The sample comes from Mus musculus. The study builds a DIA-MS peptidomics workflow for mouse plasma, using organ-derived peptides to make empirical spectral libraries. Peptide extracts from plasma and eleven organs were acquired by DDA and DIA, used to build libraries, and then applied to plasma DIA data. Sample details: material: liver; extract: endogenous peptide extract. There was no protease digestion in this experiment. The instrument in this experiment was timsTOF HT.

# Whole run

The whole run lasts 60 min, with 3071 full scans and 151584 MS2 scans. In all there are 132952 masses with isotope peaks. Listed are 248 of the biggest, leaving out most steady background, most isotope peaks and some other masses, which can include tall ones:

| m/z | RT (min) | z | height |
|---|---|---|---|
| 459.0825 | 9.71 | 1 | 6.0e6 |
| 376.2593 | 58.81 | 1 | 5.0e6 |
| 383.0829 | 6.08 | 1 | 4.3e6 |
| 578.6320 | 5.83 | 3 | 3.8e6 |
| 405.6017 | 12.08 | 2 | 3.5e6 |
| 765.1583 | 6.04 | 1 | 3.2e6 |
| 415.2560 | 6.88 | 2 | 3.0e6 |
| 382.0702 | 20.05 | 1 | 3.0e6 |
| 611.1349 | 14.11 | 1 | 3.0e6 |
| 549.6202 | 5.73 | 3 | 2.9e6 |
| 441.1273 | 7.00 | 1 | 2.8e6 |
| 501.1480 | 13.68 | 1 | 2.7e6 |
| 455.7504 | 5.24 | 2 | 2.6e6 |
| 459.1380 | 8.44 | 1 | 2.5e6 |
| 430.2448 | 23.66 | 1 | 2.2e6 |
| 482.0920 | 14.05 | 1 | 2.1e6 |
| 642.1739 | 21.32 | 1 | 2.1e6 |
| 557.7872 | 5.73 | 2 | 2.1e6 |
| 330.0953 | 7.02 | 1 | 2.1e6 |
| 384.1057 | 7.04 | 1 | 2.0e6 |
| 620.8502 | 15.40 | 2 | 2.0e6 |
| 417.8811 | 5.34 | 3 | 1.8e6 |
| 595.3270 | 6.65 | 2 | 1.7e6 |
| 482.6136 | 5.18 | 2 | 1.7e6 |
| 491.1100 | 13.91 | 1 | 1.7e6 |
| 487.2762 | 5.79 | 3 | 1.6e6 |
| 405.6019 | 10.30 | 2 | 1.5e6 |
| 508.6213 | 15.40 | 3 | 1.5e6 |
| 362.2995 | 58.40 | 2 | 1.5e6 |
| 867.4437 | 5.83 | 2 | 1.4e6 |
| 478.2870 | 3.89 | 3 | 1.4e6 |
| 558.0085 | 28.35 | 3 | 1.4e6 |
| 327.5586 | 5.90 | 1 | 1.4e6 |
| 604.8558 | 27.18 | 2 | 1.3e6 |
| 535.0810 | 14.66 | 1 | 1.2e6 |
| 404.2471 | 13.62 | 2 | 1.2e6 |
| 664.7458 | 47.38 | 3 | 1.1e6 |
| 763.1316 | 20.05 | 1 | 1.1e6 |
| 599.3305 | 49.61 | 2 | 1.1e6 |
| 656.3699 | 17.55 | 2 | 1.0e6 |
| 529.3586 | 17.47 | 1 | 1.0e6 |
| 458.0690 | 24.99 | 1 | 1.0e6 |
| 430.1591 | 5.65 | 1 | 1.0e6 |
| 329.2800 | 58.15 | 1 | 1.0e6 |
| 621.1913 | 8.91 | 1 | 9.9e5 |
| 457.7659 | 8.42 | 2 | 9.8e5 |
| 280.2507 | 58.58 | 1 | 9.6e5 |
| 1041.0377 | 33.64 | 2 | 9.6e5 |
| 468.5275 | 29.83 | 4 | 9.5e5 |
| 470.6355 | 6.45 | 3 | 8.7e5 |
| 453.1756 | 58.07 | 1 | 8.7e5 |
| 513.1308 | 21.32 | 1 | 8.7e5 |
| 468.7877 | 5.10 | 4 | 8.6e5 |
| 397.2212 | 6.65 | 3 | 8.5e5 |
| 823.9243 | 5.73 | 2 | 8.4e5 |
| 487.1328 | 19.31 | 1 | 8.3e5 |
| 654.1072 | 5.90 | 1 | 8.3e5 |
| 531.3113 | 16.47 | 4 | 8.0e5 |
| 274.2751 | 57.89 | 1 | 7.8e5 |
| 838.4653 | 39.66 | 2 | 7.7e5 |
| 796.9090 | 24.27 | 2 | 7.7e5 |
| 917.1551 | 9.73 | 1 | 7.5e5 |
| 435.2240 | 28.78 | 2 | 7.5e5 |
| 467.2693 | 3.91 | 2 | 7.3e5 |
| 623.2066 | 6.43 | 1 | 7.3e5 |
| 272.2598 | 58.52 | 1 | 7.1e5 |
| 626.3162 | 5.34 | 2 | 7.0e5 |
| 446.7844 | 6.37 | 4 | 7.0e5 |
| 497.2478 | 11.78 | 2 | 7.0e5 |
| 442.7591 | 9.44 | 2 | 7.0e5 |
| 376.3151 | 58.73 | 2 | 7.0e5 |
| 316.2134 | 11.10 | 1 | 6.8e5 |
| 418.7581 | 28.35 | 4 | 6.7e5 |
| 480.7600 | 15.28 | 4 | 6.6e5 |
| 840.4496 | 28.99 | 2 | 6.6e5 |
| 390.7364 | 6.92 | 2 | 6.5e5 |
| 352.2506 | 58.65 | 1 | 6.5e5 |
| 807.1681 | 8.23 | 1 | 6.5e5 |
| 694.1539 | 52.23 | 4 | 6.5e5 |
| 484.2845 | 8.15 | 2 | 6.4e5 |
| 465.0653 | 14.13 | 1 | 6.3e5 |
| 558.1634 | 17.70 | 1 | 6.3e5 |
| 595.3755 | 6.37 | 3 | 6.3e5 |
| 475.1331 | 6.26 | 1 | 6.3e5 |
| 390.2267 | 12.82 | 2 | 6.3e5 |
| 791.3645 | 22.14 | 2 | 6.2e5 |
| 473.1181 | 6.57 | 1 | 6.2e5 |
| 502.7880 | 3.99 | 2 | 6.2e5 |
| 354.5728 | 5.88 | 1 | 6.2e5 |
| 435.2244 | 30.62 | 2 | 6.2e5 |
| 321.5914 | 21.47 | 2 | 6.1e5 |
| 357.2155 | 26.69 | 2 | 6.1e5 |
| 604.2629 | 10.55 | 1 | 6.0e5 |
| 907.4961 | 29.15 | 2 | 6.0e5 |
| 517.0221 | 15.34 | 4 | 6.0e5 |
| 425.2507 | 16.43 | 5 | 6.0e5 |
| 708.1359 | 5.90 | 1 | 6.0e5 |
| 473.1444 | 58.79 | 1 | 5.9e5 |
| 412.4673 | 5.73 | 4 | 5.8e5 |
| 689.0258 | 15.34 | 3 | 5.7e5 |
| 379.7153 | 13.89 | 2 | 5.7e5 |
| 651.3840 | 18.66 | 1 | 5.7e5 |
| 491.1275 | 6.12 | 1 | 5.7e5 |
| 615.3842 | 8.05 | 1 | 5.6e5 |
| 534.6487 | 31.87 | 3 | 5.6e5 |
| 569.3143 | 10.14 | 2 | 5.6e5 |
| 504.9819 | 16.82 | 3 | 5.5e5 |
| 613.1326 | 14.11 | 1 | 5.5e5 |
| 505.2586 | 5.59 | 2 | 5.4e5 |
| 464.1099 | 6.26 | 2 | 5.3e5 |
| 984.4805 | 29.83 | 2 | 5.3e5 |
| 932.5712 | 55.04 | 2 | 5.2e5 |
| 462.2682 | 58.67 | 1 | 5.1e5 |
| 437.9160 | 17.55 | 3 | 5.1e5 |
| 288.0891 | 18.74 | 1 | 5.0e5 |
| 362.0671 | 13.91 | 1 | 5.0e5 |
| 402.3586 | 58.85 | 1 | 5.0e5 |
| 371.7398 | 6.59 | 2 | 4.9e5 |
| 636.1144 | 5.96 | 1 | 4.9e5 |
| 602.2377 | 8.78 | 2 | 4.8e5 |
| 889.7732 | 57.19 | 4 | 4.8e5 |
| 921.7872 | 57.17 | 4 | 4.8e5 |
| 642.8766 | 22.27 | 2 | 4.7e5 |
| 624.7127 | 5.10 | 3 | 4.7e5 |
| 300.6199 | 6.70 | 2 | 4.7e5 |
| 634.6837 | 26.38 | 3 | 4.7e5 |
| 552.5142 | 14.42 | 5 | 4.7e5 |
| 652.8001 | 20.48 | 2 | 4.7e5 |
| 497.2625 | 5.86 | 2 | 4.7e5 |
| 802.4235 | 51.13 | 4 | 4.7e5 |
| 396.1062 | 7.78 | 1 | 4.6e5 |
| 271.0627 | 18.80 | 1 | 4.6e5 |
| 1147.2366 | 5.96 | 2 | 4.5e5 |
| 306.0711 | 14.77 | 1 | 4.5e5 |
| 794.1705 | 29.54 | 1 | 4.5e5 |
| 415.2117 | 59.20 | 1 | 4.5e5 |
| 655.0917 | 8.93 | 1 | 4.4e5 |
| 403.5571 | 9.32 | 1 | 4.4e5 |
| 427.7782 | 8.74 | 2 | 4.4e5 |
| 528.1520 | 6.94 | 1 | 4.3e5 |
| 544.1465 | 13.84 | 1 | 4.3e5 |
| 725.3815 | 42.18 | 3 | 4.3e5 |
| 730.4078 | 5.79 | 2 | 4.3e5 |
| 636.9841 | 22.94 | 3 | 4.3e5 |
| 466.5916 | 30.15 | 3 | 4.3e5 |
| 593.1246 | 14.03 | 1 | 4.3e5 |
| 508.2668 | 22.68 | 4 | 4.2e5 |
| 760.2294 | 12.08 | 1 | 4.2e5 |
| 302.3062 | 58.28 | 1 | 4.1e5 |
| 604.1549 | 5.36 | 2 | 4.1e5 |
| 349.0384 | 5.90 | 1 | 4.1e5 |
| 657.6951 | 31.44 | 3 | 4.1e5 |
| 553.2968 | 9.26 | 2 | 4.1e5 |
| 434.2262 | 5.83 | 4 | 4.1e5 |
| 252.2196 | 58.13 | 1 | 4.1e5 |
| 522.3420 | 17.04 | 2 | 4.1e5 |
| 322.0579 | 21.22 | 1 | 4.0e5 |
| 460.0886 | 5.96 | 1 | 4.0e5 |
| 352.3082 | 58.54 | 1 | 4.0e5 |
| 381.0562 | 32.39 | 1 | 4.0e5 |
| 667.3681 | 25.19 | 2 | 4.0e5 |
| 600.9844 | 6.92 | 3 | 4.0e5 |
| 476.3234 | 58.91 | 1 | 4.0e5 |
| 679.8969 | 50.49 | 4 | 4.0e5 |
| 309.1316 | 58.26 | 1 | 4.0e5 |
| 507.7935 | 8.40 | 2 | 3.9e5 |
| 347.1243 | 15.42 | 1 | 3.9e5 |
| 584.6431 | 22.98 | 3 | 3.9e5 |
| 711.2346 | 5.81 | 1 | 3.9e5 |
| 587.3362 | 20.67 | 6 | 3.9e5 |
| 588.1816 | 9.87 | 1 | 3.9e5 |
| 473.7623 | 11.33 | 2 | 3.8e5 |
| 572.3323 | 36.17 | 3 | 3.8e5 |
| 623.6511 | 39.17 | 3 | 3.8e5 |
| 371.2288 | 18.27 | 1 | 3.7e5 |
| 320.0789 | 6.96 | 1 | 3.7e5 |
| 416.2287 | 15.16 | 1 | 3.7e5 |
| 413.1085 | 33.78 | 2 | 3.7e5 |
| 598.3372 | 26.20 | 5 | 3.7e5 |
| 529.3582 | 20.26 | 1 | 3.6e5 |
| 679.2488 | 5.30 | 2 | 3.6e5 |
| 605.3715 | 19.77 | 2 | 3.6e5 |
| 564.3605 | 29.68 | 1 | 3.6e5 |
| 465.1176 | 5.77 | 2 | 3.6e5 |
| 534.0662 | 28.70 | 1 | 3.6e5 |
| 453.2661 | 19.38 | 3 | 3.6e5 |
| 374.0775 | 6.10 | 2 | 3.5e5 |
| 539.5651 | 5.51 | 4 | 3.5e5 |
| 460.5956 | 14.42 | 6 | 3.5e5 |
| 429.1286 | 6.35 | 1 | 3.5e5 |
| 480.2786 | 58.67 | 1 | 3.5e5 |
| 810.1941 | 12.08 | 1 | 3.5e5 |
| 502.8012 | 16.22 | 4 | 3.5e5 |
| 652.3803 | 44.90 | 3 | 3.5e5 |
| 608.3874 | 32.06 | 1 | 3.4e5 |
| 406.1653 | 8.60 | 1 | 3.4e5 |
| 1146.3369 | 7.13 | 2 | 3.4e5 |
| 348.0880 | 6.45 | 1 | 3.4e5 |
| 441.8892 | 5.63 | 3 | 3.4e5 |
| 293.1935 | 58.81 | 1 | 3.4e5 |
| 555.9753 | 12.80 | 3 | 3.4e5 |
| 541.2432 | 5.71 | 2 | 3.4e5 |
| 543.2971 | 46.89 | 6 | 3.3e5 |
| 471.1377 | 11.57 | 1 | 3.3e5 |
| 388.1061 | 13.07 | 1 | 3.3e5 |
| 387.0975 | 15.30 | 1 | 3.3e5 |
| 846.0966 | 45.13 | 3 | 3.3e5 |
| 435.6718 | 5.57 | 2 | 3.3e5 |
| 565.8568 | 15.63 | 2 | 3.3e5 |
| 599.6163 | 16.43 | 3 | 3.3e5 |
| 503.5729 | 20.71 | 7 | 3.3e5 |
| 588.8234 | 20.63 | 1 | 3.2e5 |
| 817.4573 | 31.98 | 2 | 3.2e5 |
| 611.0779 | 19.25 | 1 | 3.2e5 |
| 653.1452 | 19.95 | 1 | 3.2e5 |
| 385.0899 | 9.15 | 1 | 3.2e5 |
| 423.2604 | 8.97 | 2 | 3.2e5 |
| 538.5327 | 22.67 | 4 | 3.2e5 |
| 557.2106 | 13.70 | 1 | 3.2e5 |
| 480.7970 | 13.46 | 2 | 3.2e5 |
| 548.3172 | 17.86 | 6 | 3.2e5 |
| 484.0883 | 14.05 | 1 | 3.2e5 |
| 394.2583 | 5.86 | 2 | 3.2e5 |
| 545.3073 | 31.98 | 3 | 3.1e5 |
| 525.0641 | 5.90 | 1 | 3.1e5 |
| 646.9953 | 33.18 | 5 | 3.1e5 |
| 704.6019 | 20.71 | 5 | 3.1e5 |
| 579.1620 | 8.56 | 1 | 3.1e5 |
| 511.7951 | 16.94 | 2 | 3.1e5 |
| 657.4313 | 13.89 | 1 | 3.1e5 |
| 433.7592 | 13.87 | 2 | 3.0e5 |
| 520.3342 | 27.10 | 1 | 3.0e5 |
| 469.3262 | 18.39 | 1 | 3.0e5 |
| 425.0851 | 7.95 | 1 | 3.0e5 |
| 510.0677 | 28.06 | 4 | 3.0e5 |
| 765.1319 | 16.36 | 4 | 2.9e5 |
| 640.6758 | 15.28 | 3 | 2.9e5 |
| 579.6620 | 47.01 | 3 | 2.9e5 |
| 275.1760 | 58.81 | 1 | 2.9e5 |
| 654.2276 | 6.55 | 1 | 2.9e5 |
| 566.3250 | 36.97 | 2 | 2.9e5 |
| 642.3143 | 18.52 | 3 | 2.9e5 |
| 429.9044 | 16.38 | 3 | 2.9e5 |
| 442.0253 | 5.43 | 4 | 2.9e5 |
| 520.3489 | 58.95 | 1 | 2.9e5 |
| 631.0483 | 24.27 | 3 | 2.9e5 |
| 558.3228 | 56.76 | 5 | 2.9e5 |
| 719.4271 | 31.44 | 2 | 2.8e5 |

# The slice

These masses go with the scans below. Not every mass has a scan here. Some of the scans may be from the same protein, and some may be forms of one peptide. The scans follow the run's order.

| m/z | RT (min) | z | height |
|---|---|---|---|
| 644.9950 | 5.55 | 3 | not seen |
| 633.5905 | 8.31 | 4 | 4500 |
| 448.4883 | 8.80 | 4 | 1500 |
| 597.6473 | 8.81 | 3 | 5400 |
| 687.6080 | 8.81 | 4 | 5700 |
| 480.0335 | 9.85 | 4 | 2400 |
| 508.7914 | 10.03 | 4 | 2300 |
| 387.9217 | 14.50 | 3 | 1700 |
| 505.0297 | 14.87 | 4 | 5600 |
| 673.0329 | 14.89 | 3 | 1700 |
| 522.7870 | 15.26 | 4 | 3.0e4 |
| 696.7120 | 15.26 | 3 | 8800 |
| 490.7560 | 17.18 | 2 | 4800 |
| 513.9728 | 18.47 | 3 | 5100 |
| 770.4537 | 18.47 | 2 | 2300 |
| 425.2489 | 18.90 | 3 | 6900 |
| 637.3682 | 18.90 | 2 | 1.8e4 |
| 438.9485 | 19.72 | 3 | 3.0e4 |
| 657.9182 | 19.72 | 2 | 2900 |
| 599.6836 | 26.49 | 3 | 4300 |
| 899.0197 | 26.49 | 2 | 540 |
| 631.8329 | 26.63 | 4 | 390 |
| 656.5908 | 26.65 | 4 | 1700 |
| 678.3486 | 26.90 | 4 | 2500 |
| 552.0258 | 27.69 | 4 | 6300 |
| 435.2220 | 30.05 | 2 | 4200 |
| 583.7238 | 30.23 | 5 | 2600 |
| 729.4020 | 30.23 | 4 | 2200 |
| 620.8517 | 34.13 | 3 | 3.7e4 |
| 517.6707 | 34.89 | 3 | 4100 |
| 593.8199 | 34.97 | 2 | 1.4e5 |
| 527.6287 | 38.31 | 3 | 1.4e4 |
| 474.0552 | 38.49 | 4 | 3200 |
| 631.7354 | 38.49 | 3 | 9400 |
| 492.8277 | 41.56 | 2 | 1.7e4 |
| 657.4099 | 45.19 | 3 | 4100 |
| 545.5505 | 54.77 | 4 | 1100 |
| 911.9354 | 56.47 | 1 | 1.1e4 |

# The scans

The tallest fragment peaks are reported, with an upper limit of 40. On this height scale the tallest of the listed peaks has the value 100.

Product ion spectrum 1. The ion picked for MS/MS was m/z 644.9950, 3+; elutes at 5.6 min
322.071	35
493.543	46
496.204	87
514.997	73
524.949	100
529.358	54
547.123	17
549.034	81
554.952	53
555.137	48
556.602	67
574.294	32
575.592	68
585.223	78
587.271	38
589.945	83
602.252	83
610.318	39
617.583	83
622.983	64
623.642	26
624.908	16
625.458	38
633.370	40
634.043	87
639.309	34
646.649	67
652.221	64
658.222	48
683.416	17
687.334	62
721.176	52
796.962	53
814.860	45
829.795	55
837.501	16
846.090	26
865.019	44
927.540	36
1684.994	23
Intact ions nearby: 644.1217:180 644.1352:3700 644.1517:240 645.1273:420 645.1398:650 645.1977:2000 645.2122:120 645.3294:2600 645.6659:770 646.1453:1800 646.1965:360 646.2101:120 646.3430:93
Call: not identified

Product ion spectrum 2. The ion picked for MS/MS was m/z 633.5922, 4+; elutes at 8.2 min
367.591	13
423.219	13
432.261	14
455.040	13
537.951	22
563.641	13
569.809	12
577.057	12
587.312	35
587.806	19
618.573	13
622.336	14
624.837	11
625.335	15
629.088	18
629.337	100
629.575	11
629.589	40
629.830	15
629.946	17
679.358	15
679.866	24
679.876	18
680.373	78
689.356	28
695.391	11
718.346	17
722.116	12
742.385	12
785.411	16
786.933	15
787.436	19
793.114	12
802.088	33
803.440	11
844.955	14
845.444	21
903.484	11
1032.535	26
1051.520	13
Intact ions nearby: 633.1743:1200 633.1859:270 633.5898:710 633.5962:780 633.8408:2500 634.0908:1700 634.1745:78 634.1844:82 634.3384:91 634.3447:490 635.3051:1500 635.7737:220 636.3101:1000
Call: KTETQEKNTLPTKETIEQEKR, 90%
From: Thymosin beta-10 (Tmsb10, Q6ZWY8)
Assignments: precursor-NH3++++ (629.337), precursor-NH3++++ isotope (629.589), b10++ (587.312), y5+ (689.356), y8+ (1032.535), y11++ (679.866), b7+ (845.444), y13++ isotope (787.436), precursor-H2O++++ (629.088), y6-NH3+ (785.411), y13++ (786.933), y10-H2O++ (622.336), y3+ (432.261), b7++ (423.219), y7+ (903.484)

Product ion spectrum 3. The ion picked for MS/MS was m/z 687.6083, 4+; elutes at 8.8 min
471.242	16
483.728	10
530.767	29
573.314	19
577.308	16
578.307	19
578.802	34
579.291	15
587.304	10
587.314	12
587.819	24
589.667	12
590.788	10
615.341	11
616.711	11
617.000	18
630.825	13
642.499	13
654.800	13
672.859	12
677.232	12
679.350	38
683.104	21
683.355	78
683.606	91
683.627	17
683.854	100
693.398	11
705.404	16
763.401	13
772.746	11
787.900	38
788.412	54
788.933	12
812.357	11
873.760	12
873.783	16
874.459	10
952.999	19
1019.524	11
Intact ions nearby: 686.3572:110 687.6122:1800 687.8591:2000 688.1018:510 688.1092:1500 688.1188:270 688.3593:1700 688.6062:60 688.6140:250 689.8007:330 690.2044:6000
Call: KTETQEKNTLPTKETIEQEKRSE, 60%
From: Thymosin beta-10 (Tmsb10, Q6ZWY8), if the peptide is right
Assignments: precursor-NH3++++ 2nd isotope (683.854), precursor-NH3++++ isotope (683.606), precursor-NH3++++ (683.355), b10-NH3++ (578.802), b9++ (530.767), precursor-H2O++++ (683.104), b10-H2O++ (578.307), b8-H2O++ (471.242), b15+++ (577.308), y22+++ (873.783), y19+++ (763.401), b10++ (587.314)

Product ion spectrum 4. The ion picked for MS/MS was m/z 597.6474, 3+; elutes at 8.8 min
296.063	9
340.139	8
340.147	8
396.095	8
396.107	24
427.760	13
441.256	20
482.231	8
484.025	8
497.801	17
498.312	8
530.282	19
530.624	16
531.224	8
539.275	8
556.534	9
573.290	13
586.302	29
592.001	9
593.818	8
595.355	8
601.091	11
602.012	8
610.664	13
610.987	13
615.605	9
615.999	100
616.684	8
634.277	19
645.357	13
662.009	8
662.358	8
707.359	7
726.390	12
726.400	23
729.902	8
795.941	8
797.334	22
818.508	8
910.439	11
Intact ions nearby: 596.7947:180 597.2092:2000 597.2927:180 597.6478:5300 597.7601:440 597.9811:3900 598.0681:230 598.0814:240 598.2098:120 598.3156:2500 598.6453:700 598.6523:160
Call: AMHKATKLLYESRDQ, 90%
From: Zinc finger FYVE domain-containing protein 21 (Zfyve21, Q8VCM3)
Assignments: y12++ (726.400), y6+ (797.334), b8++ (441.256), y5+ (634.277), b9++ (497.801), y7+ (910.439), b3+ (340.147), y11++ (662.358), b5+ (539.275)

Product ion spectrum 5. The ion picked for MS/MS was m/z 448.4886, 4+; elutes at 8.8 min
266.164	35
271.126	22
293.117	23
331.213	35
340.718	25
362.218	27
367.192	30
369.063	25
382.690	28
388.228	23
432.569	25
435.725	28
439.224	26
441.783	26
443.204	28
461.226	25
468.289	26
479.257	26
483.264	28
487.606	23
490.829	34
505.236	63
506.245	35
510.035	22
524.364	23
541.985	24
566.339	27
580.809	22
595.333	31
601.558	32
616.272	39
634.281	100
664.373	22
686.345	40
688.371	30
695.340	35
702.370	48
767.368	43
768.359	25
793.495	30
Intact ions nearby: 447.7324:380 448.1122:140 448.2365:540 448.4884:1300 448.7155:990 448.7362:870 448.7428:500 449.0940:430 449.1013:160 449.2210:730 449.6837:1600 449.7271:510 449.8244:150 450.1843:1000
Call: AMHKATKLLYESRDQ, 60%
From: Zinc finger FYVE domain-containing protein 21 (Zfyve21, Q8VCM3), if the peptide is right
Assignments: y5+ (634.281), y4+ (505.236), y5-H2O+ (616.272)

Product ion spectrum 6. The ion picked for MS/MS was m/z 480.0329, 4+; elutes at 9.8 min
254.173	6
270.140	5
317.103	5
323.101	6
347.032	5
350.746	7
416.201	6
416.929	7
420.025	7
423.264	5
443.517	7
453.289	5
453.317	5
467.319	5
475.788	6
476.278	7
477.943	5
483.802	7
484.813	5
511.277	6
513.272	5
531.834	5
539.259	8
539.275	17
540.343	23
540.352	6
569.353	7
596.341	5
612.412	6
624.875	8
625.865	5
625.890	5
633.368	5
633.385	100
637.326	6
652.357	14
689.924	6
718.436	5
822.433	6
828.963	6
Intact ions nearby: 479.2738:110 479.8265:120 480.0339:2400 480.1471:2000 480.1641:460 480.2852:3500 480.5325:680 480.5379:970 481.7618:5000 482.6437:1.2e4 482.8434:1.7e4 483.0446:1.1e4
Call: RPNNGIWIKLKRRHE, 90%
From: Cytochrome P450 4V2 (Cyp4v2, Q9DBW0)
Assignments: y9++ (633.385), y8++ (540.343), b5+ (539.275), b6+ (652.357), y9-NH3++ (624.875), y7++ (483.802), a5+ (511.277), y10++ (689.924), y8-NH3++ (531.834), b5++ (270.140), y11++ (718.436)

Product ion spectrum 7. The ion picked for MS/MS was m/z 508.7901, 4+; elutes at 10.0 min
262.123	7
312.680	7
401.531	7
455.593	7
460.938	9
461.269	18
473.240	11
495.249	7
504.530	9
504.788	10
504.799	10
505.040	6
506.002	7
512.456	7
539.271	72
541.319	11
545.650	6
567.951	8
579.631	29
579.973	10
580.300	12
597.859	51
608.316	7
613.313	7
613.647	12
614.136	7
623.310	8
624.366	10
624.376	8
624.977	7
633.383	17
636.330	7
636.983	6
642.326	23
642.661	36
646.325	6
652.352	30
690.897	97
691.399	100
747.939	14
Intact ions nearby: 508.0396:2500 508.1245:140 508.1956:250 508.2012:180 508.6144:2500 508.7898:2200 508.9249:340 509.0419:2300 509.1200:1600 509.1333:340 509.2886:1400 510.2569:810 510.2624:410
Against scan 6, this peptide measures about 115.03 Da heavier. The peaks in common include scan 6's b5+ and b6+. Moved by the same mass, divided by the ion's charge: that scan's y7++ to 541.319 (y8++ here), y8++ to 597.859 (y9++ here), y9++ to 690.897 (y10++ here).
Call: RPNNGIWIKLKRRHED, 90%
From: Cytochrome P450 4V2 (Cyp4v2, Q9DBW0)
Assignments: y10++ isotope (691.399), y10++ (690.897), b5+ (539.271), y9++ (597.859), b6+ (652.352), y8++ (541.319), y10+++ (460.938), precursor-NH3++++ (504.530)

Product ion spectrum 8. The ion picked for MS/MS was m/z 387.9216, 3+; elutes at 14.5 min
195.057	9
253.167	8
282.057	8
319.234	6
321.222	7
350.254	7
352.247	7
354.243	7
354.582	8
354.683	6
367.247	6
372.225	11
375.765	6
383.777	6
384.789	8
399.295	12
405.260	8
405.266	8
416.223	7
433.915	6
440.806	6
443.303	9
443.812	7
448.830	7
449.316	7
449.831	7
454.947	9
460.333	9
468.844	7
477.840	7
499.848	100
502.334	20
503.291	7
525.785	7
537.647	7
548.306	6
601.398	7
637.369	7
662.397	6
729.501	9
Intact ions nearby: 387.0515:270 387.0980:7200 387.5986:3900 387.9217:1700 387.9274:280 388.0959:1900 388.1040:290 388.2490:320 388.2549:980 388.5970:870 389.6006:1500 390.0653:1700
Call: YLRKVIRLT, 99%
From: Aldehyde oxidase 3 (Aox3, G3X982)
Assignments: y8++ (499.848), y4+ (502.334), y3-NH3+ (372.225), y7++ (443.303), y6+ (729.501), a3+ (405.260), y5+ (601.398), b3-NH3+ (416.223)

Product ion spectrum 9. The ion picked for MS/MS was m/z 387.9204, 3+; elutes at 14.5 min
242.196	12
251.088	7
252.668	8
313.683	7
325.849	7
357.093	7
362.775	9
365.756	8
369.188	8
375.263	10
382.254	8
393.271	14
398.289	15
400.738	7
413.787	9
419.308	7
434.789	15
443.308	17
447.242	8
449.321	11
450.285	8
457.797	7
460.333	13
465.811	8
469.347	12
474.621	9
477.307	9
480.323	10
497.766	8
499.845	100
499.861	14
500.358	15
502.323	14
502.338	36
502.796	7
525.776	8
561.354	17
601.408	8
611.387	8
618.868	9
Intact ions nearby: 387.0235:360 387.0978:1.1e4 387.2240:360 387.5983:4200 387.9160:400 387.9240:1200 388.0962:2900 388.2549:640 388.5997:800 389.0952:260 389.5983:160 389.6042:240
The same precursor as scan 8 and at about the same time. Shared peaks include that scan's y4+, y5+, y7++ and y8++.
Call: YLRKVIRLT, 98%
From: Aldehyde oxidase 3 (Aox3, G3X982)
Assignments: y8++ (499.845), y4+ (502.338), y7++ (443.308), b4+ (561.354), int. LRK (398.289), y7-NH3++ (434.789), y5+ (601.408)

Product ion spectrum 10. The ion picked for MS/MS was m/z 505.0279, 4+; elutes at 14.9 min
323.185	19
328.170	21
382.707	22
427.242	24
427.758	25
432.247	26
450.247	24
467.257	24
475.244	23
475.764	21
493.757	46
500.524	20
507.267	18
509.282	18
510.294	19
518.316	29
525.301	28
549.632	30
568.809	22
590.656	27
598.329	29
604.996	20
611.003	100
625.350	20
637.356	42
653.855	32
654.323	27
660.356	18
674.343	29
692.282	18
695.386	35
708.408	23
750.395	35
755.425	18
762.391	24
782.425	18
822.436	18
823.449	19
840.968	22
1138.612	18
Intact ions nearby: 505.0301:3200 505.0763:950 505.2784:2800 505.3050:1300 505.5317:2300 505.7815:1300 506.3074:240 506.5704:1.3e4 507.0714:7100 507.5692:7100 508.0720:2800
Call: SVKGHTTGLSLNNERLYK, 90%
From: Microsomal triglyceride transfer protein large subunit (Mttp, O08601)
Assignments: y16+++ (611.003), b8-H2O+ (750.395), y12-H2O++ (695.386), y11++ (653.855), b12++ (598.329), b9-H2O++ (432.247), y5+ (708.408), y9++ (568.809), b10-H2O++ (475.764), precursor-H2O++++ (500.524), y10++ (625.350), int. KGH (323.185), y14++ (823.449), b5+ (509.282), y6+ (822.436)

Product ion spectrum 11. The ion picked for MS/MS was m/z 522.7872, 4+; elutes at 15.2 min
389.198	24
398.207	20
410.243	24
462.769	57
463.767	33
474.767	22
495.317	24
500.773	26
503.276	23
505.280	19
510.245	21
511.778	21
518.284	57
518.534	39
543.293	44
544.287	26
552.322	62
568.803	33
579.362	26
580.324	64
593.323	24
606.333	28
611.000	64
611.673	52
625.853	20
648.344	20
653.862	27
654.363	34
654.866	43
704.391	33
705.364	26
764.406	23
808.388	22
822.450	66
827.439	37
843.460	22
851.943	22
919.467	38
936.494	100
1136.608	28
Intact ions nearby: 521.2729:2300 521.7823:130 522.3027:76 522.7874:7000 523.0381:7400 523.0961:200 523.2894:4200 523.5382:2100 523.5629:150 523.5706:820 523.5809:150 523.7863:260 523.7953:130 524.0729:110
Against scan 10, the neutral mass is about 71.04 Da heavier. Recurring here: that scan's y6+, y9++, y11++ and y16+++. Shifted by that mass: scan 10's b5+ to 580.324 (b6+ here).
Call: ASVKGHTTGLSLNNERLYK, 99%
From: Microsomal triglyceride transfer protein large subunit (Mttp, O08601)
Assignments: y7+ (936.494), y6+ (822.450), b6+ (580.324), y16+++ (611.000), precursor-H2O++++ (518.284), y11++ 2nd isotope (654.866), precursor-NH3++++ (518.534), y7-NH3+ (919.467), y11++ isotope (654.363), y9++ (568.803), y12++ (704.391), y9+ (1136.608), y11++ (653.862), y4+ (579.362), b8-H2O+ (764.406), y15++ (851.943)

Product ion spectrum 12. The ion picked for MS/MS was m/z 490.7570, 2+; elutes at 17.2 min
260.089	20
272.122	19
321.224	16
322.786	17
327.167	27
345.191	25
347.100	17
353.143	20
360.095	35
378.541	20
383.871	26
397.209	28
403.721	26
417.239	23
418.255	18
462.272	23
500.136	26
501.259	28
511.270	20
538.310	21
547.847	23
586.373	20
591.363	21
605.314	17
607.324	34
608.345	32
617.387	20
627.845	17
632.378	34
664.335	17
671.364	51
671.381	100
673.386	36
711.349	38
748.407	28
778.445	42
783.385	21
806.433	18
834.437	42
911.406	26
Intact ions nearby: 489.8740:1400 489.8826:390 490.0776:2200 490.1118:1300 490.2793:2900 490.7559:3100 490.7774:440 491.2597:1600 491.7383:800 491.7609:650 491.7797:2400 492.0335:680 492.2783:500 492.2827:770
Call: SDGIKGLYQ, 75%; alternatively SDGLKGLYQ, 25%
From: ADP/ATP translocase 2 (Slc25a5, P51881) (or a close relative)
Assignments (first sequence): b7+ (671.364), b8+ (834.437), y7+ (778.445), y5+ (608.345), b5+ (501.259), b3+ (260.089)

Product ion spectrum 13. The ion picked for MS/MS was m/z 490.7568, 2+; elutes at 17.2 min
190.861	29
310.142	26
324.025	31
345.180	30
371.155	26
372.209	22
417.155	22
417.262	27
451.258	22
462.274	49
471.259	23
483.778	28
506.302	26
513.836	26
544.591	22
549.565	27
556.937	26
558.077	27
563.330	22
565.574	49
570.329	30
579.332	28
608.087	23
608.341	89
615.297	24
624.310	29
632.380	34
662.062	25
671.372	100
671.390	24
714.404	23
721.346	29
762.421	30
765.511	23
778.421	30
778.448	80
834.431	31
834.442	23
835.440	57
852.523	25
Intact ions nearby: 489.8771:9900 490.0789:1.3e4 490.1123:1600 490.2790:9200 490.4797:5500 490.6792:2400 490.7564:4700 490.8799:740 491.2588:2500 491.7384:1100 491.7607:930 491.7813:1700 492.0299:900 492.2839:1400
Call: SDGIKGLYQ, 75%; alternatively SDGLKGLYQ, 25%
From: ADP/ATP translocase 2 (Slc25a5, P51881) (or a close relative)
Assignments (first sequence): b7+ (671.372), y5+ (608.341), y7+ (778.448), int. KGLY (462.274), b8+ (834.431), y2+ (310.142)

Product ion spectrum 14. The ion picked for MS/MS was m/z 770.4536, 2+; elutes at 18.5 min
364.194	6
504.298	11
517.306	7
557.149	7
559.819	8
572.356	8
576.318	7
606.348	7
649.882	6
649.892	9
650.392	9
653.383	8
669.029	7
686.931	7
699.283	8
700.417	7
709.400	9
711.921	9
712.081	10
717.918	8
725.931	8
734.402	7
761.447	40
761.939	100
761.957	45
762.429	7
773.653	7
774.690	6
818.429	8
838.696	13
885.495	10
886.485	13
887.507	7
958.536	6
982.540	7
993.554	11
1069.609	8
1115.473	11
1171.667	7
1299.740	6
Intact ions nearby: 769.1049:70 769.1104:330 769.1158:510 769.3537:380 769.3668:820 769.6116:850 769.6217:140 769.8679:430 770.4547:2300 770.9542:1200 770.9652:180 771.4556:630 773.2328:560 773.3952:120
Call: QLKTLAGQQIRNVA, 90%
From: Aldehyde oxidase 3 (Aox3, G3X982)
Assignments: precursor-NH3++ (761.939), precursor-H2O++ (761.447), y8+ (885.495), y5+ (572.356), b13++ (725.931), y10+ (1069.609), y6+ (700.417), y12++ (649.882)

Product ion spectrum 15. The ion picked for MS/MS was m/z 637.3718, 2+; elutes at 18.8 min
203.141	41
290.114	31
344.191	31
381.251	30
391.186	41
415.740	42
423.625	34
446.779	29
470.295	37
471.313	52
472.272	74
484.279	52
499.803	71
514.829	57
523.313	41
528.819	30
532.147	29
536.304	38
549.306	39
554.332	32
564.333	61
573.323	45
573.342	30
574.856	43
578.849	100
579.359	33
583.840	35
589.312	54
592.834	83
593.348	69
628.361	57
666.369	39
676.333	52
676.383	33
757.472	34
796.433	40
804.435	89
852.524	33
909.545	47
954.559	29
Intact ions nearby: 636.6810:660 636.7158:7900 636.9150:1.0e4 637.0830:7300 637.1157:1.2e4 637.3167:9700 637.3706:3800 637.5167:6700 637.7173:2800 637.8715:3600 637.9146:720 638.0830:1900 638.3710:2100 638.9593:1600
Call: GAFGGKASKPGLLA, 99%
From: Aldehyde oxidase 3 (Aox3, G3X982)
Assignments: b9+ (804.435), b13++ (592.834), y11++ (499.803), y12-H2O++ (564.333), precursor-H2O++ (628.361), b7+ (589.312), b8+ (676.333), y2+ (203.141), b12++ (536.304), y5+ (470.295), b13-H2O++ (583.840), int. GKAS (344.191), int. PGLL (381.251), y12++ (573.342)

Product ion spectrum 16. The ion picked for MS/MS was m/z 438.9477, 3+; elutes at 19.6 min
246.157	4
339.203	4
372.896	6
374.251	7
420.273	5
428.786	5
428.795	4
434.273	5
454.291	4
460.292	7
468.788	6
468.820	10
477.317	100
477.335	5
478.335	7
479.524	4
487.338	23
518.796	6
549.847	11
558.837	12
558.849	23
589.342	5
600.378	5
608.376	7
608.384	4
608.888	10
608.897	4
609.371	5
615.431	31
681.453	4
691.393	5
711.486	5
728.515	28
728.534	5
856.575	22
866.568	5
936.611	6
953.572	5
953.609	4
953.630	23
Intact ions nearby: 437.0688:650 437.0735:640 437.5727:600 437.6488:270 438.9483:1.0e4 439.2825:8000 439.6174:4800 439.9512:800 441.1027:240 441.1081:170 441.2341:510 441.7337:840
Call: VVYPQLKLKAR, 99%
From: Peroxisomal membrane protein 11A (Pex11a, Q9Z211)
Assignments: y8++ (477.317), y5+ (615.431), y6+ (728.515), y4+ (487.338), y9++ (558.849), y8+ (953.630), y7+ (856.575), y3+ (374.251), y7++ (428.786), y7-NH3++ (420.273), y6-NH3+ (711.486), y10++ (608.384), int. PQL (339.203), y2+ (246.157)

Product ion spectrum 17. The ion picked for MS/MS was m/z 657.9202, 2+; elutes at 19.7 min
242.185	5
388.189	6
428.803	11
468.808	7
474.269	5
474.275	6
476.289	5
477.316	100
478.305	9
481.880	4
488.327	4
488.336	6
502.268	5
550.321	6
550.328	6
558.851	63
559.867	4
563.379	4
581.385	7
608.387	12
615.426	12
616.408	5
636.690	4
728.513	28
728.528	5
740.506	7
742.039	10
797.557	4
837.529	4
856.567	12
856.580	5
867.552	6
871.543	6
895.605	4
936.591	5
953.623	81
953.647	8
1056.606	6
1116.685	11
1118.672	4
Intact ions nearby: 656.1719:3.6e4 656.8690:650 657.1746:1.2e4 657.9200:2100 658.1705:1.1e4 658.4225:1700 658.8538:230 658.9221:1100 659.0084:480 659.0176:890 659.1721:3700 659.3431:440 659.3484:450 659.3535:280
The same neutral mass as scan 16, at another charge and at about the same time. Recurring here: scan 16's y5+, y6+, y7+, y8+, y8++, y9++ and y10++.
Call: VVYPQLKLKAR, 99%
From: Peroxisomal membrane protein 11A (Pex11a, Q9Z211)
Assignments: y8++ (477.316), y8+ (953.623), y9++ (558.851), y6+ (728.513), y10++ (608.387), y5+ (615.426), y7+ (856.567), y9+ (1116.685), y8-NH3++ (468.808), y9-NH3++ (550.328), int. YPQL (502.268), y8-NH3+ (936.591), int. LK (242.185)

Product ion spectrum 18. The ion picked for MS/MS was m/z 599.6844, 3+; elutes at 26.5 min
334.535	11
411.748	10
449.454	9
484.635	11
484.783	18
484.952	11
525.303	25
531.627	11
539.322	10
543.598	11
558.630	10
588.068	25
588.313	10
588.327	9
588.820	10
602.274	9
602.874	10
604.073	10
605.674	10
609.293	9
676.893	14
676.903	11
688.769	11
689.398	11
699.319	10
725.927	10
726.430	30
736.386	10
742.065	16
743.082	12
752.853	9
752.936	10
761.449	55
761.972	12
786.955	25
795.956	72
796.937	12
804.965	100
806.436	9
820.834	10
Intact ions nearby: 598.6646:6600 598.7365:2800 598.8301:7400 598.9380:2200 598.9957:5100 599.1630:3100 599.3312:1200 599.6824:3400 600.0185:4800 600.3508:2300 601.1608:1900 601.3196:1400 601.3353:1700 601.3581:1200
Call: QLKTLAGQQIRNVASLG, 90%
From: Aldehyde oxidase 3 (Aox3, G3X982)
Assignments: b15++ (804.965), b15-H2O++ (795.956), b14++ (761.449), b9++ (484.783), b13++ (725.927), b8-H2O++ (411.748), b14-NH3++ (752.936)

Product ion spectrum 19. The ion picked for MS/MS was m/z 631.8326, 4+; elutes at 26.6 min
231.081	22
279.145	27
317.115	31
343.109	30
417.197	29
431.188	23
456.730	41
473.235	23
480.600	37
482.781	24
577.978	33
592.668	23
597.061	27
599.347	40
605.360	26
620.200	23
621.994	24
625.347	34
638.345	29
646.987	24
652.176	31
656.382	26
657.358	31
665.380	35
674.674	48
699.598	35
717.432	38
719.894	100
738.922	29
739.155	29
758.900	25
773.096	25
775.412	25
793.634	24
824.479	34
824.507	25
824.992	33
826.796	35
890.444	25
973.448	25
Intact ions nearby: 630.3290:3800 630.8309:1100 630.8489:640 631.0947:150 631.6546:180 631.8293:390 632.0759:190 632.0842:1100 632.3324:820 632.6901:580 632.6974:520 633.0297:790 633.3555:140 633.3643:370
Call: SPSKESDELIFFVNGKKVTERN, 60%
From: Aldehyde oxidase 3 (Aox3, G3X982), if the peptide is right
Assignments: y12++ (719.894), y14-NH3++ (824.479), b9+ (973.448)

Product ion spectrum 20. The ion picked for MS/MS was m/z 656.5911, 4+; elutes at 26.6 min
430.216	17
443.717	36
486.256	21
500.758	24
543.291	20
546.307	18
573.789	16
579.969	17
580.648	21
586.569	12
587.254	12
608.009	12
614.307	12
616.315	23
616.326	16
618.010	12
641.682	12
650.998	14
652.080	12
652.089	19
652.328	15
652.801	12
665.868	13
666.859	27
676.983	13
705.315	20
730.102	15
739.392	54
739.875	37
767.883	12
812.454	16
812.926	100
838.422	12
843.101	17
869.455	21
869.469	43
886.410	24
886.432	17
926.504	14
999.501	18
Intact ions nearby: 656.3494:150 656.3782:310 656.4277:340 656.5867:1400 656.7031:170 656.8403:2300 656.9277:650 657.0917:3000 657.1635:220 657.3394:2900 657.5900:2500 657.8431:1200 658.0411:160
Call: PSKESDELIFFVNGKKVTERNAD, 90%
From: Aldehyde oxidase 3 (Aox3, G3X982)
Assignments: y14++ (812.926), y13++ (739.392), y15++ (869.469), b8++ (443.717), b8+ (886.410), y6+ (705.315), precursor-H2O++++ (652.089), b9+ (999.501), y11++ (616.326), b10++ (573.789), precursor-NH3++++ (652.328)

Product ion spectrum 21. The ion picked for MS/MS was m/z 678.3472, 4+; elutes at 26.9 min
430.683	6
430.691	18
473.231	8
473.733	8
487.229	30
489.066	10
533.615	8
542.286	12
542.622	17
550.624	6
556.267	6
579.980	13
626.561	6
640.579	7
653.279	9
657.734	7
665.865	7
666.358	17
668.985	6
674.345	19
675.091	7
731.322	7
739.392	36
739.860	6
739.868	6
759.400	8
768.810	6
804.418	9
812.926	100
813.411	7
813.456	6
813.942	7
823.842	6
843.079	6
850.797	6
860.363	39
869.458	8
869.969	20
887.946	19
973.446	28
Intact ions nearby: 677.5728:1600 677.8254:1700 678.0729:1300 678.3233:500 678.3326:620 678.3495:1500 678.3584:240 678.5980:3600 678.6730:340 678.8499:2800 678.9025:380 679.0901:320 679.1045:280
Against scan 20, this peptide measures about 87.02 Da heavier. The peaks in common include scan 20's y13++, y14++ and y15++. Moved by the same mass, divided by the ion's charge: scan 20's b8+ to 973.446 (b9+ here), b8++ to 487.229 (b9++ here).
Call: SPSKESDELIFFVNGKKVTERNAD, 90%
From: Aldehyde oxidase 3 (Aox3, G3X982)
Assignments: y14++ (812.926), b8+ (860.363), y13++ (739.392), b9++ (487.229), b9+ (973.446), y14+++ isotope (542.622), y15+++ (579.980), y14+++ (542.286), y14-NH3++ (804.418), y15++ (869.458), b7+ (731.322), y12++ (665.865), b8++ (430.683)

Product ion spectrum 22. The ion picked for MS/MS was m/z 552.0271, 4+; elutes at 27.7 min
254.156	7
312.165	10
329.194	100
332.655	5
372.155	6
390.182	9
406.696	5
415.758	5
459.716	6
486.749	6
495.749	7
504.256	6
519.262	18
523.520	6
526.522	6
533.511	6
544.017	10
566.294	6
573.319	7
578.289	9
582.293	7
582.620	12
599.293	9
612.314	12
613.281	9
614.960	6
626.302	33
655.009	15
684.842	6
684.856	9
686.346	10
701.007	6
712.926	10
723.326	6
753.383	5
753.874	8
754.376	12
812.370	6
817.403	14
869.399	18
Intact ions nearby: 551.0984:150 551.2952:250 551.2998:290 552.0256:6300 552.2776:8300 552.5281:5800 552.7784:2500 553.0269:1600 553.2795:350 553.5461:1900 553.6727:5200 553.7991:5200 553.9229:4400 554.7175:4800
Call: DQQHRFPVFMGRVYDPRG, 90%
From: Plasma protease C1 inhibitor (Serping1, P97290)
Assignments: y3+ (329.194), b15+++ (626.302), y3-NH3+ (312.165), b9++ (578.289), y10++ (599.293), b8-H2O++ (495.749), b3+ (372.155), y14+++ (566.294), b6+ (812.370), b6++ (406.696)

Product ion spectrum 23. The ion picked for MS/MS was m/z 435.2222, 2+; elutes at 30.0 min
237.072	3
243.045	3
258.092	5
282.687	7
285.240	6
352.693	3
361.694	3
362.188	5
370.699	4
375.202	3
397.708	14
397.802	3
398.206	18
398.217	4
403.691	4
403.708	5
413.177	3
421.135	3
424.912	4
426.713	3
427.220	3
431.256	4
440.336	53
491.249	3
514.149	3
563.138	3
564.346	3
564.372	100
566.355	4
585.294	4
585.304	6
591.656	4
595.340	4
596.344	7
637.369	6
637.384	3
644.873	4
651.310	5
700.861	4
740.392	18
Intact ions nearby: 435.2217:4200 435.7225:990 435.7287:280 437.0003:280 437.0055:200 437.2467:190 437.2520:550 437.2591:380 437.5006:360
Call: no peptide assigned

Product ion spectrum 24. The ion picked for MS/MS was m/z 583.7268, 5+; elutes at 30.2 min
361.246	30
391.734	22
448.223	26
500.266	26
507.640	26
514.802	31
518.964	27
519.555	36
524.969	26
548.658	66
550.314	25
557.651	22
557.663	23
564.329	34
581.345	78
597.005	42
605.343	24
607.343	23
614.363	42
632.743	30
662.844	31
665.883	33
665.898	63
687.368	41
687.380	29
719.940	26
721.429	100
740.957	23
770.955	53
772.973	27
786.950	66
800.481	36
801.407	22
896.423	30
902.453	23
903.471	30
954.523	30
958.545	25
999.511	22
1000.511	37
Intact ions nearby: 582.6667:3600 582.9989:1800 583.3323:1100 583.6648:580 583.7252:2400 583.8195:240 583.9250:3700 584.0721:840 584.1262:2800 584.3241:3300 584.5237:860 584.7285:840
Call: VRRKQQMTVVSKMPFVPTNYYTLK, 90%
From: Aminomethyltransferase, mitochondrial (Amt, Q8CFA2)
Assignments: b12++ (721.429), b13++ (786.950), y5+ (687.368), b9++ (564.329), b8++ (514.802), y11-H2O++ (662.844), y3+ (361.246), b13+++ (524.969), y8++ (500.266), b16++ (958.545), b10-NH3++ (605.343), y7+ (902.453), y8+ (999.511), y6+ (801.407)

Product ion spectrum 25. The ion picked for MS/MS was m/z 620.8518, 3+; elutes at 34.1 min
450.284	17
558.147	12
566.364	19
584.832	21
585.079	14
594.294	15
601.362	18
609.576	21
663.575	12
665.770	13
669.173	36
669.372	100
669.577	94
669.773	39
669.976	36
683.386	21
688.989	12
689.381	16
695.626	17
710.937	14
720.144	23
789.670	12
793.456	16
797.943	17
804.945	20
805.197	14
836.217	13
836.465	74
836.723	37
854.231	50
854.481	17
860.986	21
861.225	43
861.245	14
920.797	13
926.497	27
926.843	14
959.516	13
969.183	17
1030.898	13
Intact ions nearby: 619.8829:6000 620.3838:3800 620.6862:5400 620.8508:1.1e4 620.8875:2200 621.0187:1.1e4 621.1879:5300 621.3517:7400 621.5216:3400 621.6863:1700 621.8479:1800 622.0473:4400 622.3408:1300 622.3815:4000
Call: no peptide assigned

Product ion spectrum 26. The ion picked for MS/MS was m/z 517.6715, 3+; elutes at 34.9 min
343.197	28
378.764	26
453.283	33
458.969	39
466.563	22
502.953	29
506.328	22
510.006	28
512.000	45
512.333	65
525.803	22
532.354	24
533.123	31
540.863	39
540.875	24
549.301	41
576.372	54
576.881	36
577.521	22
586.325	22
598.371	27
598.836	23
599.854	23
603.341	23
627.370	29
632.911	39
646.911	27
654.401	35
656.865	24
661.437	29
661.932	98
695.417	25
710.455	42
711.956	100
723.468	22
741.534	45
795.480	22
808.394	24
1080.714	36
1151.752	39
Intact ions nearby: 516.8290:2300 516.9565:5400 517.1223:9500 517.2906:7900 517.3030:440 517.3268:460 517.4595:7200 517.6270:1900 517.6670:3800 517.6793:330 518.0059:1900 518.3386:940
Call: KTAVAPIERVKLLL, 90%
From: ADP/ATP translocase 2 (Slc25a5, P51881) (or a close relative)
Assignments: y13++ (711.956), precursor-NH3+++ isotope (512.333), y6+ (741.534), precursor-NH3+++ (512.000), b13++ (710.455), y10+ (1151.752), y9++ (540.863), y9+ (1080.714), b5-H2O+ (453.283), y12++ (661.437), int. TAVA (343.197)

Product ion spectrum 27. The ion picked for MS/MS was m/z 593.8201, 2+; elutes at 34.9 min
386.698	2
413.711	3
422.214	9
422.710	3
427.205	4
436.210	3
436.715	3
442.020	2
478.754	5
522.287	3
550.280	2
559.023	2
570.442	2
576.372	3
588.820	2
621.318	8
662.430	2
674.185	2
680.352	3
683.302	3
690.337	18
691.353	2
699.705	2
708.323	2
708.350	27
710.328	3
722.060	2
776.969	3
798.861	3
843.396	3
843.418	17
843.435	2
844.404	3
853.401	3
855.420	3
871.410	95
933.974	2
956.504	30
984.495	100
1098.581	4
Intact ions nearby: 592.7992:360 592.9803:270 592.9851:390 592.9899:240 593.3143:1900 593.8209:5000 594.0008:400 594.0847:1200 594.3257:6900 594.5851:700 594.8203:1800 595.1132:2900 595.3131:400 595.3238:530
Call: unknown

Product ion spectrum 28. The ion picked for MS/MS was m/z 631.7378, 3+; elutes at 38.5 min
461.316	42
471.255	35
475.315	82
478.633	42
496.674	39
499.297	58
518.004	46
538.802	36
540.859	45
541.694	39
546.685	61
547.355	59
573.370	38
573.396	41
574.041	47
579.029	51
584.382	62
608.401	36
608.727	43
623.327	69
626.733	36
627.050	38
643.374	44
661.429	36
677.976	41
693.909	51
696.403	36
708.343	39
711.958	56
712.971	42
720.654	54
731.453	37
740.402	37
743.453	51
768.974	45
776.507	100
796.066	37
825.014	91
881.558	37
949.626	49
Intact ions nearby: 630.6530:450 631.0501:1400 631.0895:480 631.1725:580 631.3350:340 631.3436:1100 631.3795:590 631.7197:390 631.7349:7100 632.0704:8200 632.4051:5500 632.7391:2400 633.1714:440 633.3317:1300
Relative to scan 26, this peptide measures about 342.20 Da heavier. Recurring here: scan 26's y9++, y12++ and y13++. Moved by the same mass, divided by the ion's charge: that scan's b13++ to 881.558 (b17++ here).
Call: AAISKTAVAPIERVKLLL, 90%
From: ADP/ATP translocase 2 (Slc25a5, P51881)
Assignments: b16++ (825.014), y15+++ (546.685), y13++ (711.958), y9++ (540.859), b7+ (643.374), b17++ (881.558), y12++ (661.429)

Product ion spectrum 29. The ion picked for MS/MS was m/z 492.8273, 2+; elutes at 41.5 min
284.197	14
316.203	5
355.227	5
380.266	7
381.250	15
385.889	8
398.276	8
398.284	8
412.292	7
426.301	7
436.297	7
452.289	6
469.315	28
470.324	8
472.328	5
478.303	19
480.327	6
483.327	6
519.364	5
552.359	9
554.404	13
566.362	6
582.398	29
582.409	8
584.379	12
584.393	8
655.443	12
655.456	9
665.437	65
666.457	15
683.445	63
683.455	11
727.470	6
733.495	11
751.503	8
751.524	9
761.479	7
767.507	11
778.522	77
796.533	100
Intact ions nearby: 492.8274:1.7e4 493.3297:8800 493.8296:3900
Call: GKLVALTLLG, 99%
From: Serum paraoxonase/lactonase 3 (Pon3, Q62087)
Assignments: b8+ (796.533), b8-H2O+ (778.522), b7-H2O+ (665.437), b7+ (683.445), b6+ (582.398), b5+ (469.315), b4-NH3+ (381.250), y3-H2O+ (284.197), a6+ (554.404), a7+ (655.456), b4+ (398.276), int. KLVA (412.292), b4-H2O+ (380.266), b5-NH3+ (452.289)

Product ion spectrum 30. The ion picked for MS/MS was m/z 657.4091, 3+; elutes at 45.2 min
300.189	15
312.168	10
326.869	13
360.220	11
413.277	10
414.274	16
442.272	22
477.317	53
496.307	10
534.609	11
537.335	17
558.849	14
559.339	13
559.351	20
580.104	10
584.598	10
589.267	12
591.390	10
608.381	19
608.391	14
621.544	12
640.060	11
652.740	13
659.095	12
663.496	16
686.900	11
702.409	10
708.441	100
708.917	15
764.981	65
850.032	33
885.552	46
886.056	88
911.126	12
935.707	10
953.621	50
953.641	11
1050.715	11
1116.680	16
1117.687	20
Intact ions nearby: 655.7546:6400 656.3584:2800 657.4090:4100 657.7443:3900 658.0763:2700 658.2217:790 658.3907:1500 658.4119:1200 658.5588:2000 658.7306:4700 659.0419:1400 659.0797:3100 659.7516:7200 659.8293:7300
Relative to scan 17, the neutral mass is about 655.38 Da heavier. The peaks in common include scan 17's y8+, y8++, y9+, y9++ and y10++.
Call: SLAGLLTVVYPQLKLKAR, 90%
From: Peroxisomal membrane protein 11A (Pex11a, Q9Z211)
Assignments: y12++ (708.441), y16++ isotope (886.056), y13++ (764.981), y8++ (477.317), y8+ (953.621), y16++ (885.552), y15++ (850.032), b5+ (442.272), y9+ isotope (1117.687), y10++ (608.381), b6-H2O+ (537.335), a5+ (414.274), y9+ (1116.680), int. TVV (300.189), y9++ (558.849), int. LTVV (413.277)

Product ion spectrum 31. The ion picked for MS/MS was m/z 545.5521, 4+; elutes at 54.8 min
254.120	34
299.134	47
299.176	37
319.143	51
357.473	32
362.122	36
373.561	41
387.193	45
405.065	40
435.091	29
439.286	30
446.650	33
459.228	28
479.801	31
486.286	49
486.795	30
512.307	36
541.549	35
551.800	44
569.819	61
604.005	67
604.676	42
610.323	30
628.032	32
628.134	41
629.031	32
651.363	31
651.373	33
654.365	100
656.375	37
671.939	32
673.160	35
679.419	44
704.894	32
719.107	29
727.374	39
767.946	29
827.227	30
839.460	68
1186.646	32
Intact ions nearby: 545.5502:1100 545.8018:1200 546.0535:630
Call: unassigned

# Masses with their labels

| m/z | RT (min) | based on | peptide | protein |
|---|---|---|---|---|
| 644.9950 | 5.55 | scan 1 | unlabelled | - |
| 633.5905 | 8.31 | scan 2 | KTETQEKNTLPTKETIEQEKR | Tmsb10 |
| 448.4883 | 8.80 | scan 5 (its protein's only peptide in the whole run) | AMHKATKLLYESRDQ (uncertain) | Zfyve21, if the peptide is right (rests on one peptide) |
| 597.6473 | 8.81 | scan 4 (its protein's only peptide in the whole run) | AMHKATKLLYESRDQ | Zfyve21 (rests on one peptide) |
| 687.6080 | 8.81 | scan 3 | KTETQEKNTLPTKETIEQEKRSE (uncertain) | Tmsb10, if the peptide is right |
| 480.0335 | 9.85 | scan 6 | RPNNGIWIKLKRRHE | Cyp4v2 |
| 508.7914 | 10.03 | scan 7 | RPNNGIWIKLKRRHED | Cyp4v2 |
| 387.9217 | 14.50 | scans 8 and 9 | YLRKVIRLT | Aox3 |
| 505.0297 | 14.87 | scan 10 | SVKGHTTGLSLNNERLYK | Mttp |
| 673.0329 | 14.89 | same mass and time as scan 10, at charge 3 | SVKGHTTGLSLNNERLYK | Mttp |
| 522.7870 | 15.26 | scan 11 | ASVKGHTTGLSLNNERLYK | Mttp |
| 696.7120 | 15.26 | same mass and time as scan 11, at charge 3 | ASVKGHTTGLSLNNERLYK | Mttp |
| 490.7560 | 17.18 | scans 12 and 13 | SDGIKGLYQ (I or L uncertain) | Slc25a5 (or a close relative) |
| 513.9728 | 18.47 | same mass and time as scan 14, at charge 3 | QLKTLAGQQIRNVA | Aox3 |
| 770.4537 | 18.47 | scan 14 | QLKTLAGQQIRNVA | Aox3 |
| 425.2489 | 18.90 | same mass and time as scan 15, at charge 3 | GAFGGKASKPGLLA | Aox3 |
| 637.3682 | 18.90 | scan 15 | GAFGGKASKPGLLA | Aox3 |
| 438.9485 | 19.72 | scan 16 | VVYPQLKLKAR | Pex11a |
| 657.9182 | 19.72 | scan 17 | VVYPQLKLKAR | Pex11a |
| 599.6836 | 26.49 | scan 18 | QLKTLAGQQIRNVASLG | Aox3 |
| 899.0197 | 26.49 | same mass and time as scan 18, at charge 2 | QLKTLAGQQIRNVASLG | Aox3 |
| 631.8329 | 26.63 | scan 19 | SPSKESDELIFFVNGKKVTERN (uncertain) | Aox3, if the peptide is right |
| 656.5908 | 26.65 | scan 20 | PSKESDELIFFVNGKKVTERNAD | Aox3 |
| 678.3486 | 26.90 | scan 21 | SPSKESDELIFFVNGKKVTERNAD | Aox3 |
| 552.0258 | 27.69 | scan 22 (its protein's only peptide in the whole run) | DQQHRFPVFMGRVYDPRG | Serping1 (rests on one peptide) |
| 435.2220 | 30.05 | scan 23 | unlabelled | - |
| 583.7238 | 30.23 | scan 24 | VRRKQQMTVVSKMPFVPTNYYTLK | Amt |
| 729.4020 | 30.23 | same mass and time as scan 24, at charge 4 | VRRKQQMTVVSKMPFVPTNYYTLK | Amt |
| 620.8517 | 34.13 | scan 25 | unlabelled | - |
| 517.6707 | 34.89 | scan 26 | KTAVAPIERVKLLL | Slc25a5 (or a close relative) |
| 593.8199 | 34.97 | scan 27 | unlabelled | - |
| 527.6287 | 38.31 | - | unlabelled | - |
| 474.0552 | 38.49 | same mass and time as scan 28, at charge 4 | AAISKTAVAPIERVKLLL | Slc25a5 |
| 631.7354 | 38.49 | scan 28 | AAISKTAVAPIERVKLLL | Slc25a5 |
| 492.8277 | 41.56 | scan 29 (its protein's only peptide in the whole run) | GKLVALTLLG | Pon3 (rests on one peptide) |
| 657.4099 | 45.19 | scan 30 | SLAGLLTVVYPQLKLKAR | Pex11a |
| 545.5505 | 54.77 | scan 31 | unlabelled | - |
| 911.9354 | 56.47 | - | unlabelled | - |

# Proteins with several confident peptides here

- Scans 6 and 7: 2 peptides of Cytochrome P450 4V2 (Cyp4v2, Q9DBW0). These scans cover residues 508-523 of its 525 residues.
- Scans 8, 9, 14, 15, 18, 20 and 21: 6 peptides of Aldehyde oxidase 3 (Aox3, G3X982). These scans cover residues 2-25, 33-41, 340-356 and 801-814 of its 1335 residues. Scan 19 may belong here too.
- Scans 10 and 11: 2 peptides of Microsomal triglyceride transfer protein large subunit (Mttp, O08601). These scans cover residues 17-35 of its 894 residues.
- Scans 12, 13, 26 and 28: 3 peptides of ADP/ATP translocase 2 (Slc25a5, P51881). These scans cover residues 19-36 and 167-175 of its 298 residues. 2 of the peptides could also come from a close relative.
- Scans 16, 17 and 30: 2 peptides of Peroxisomal membrane protein 11A (Pex11a, Q9Z211). These scans cover residues 229-246 of its 246 residues.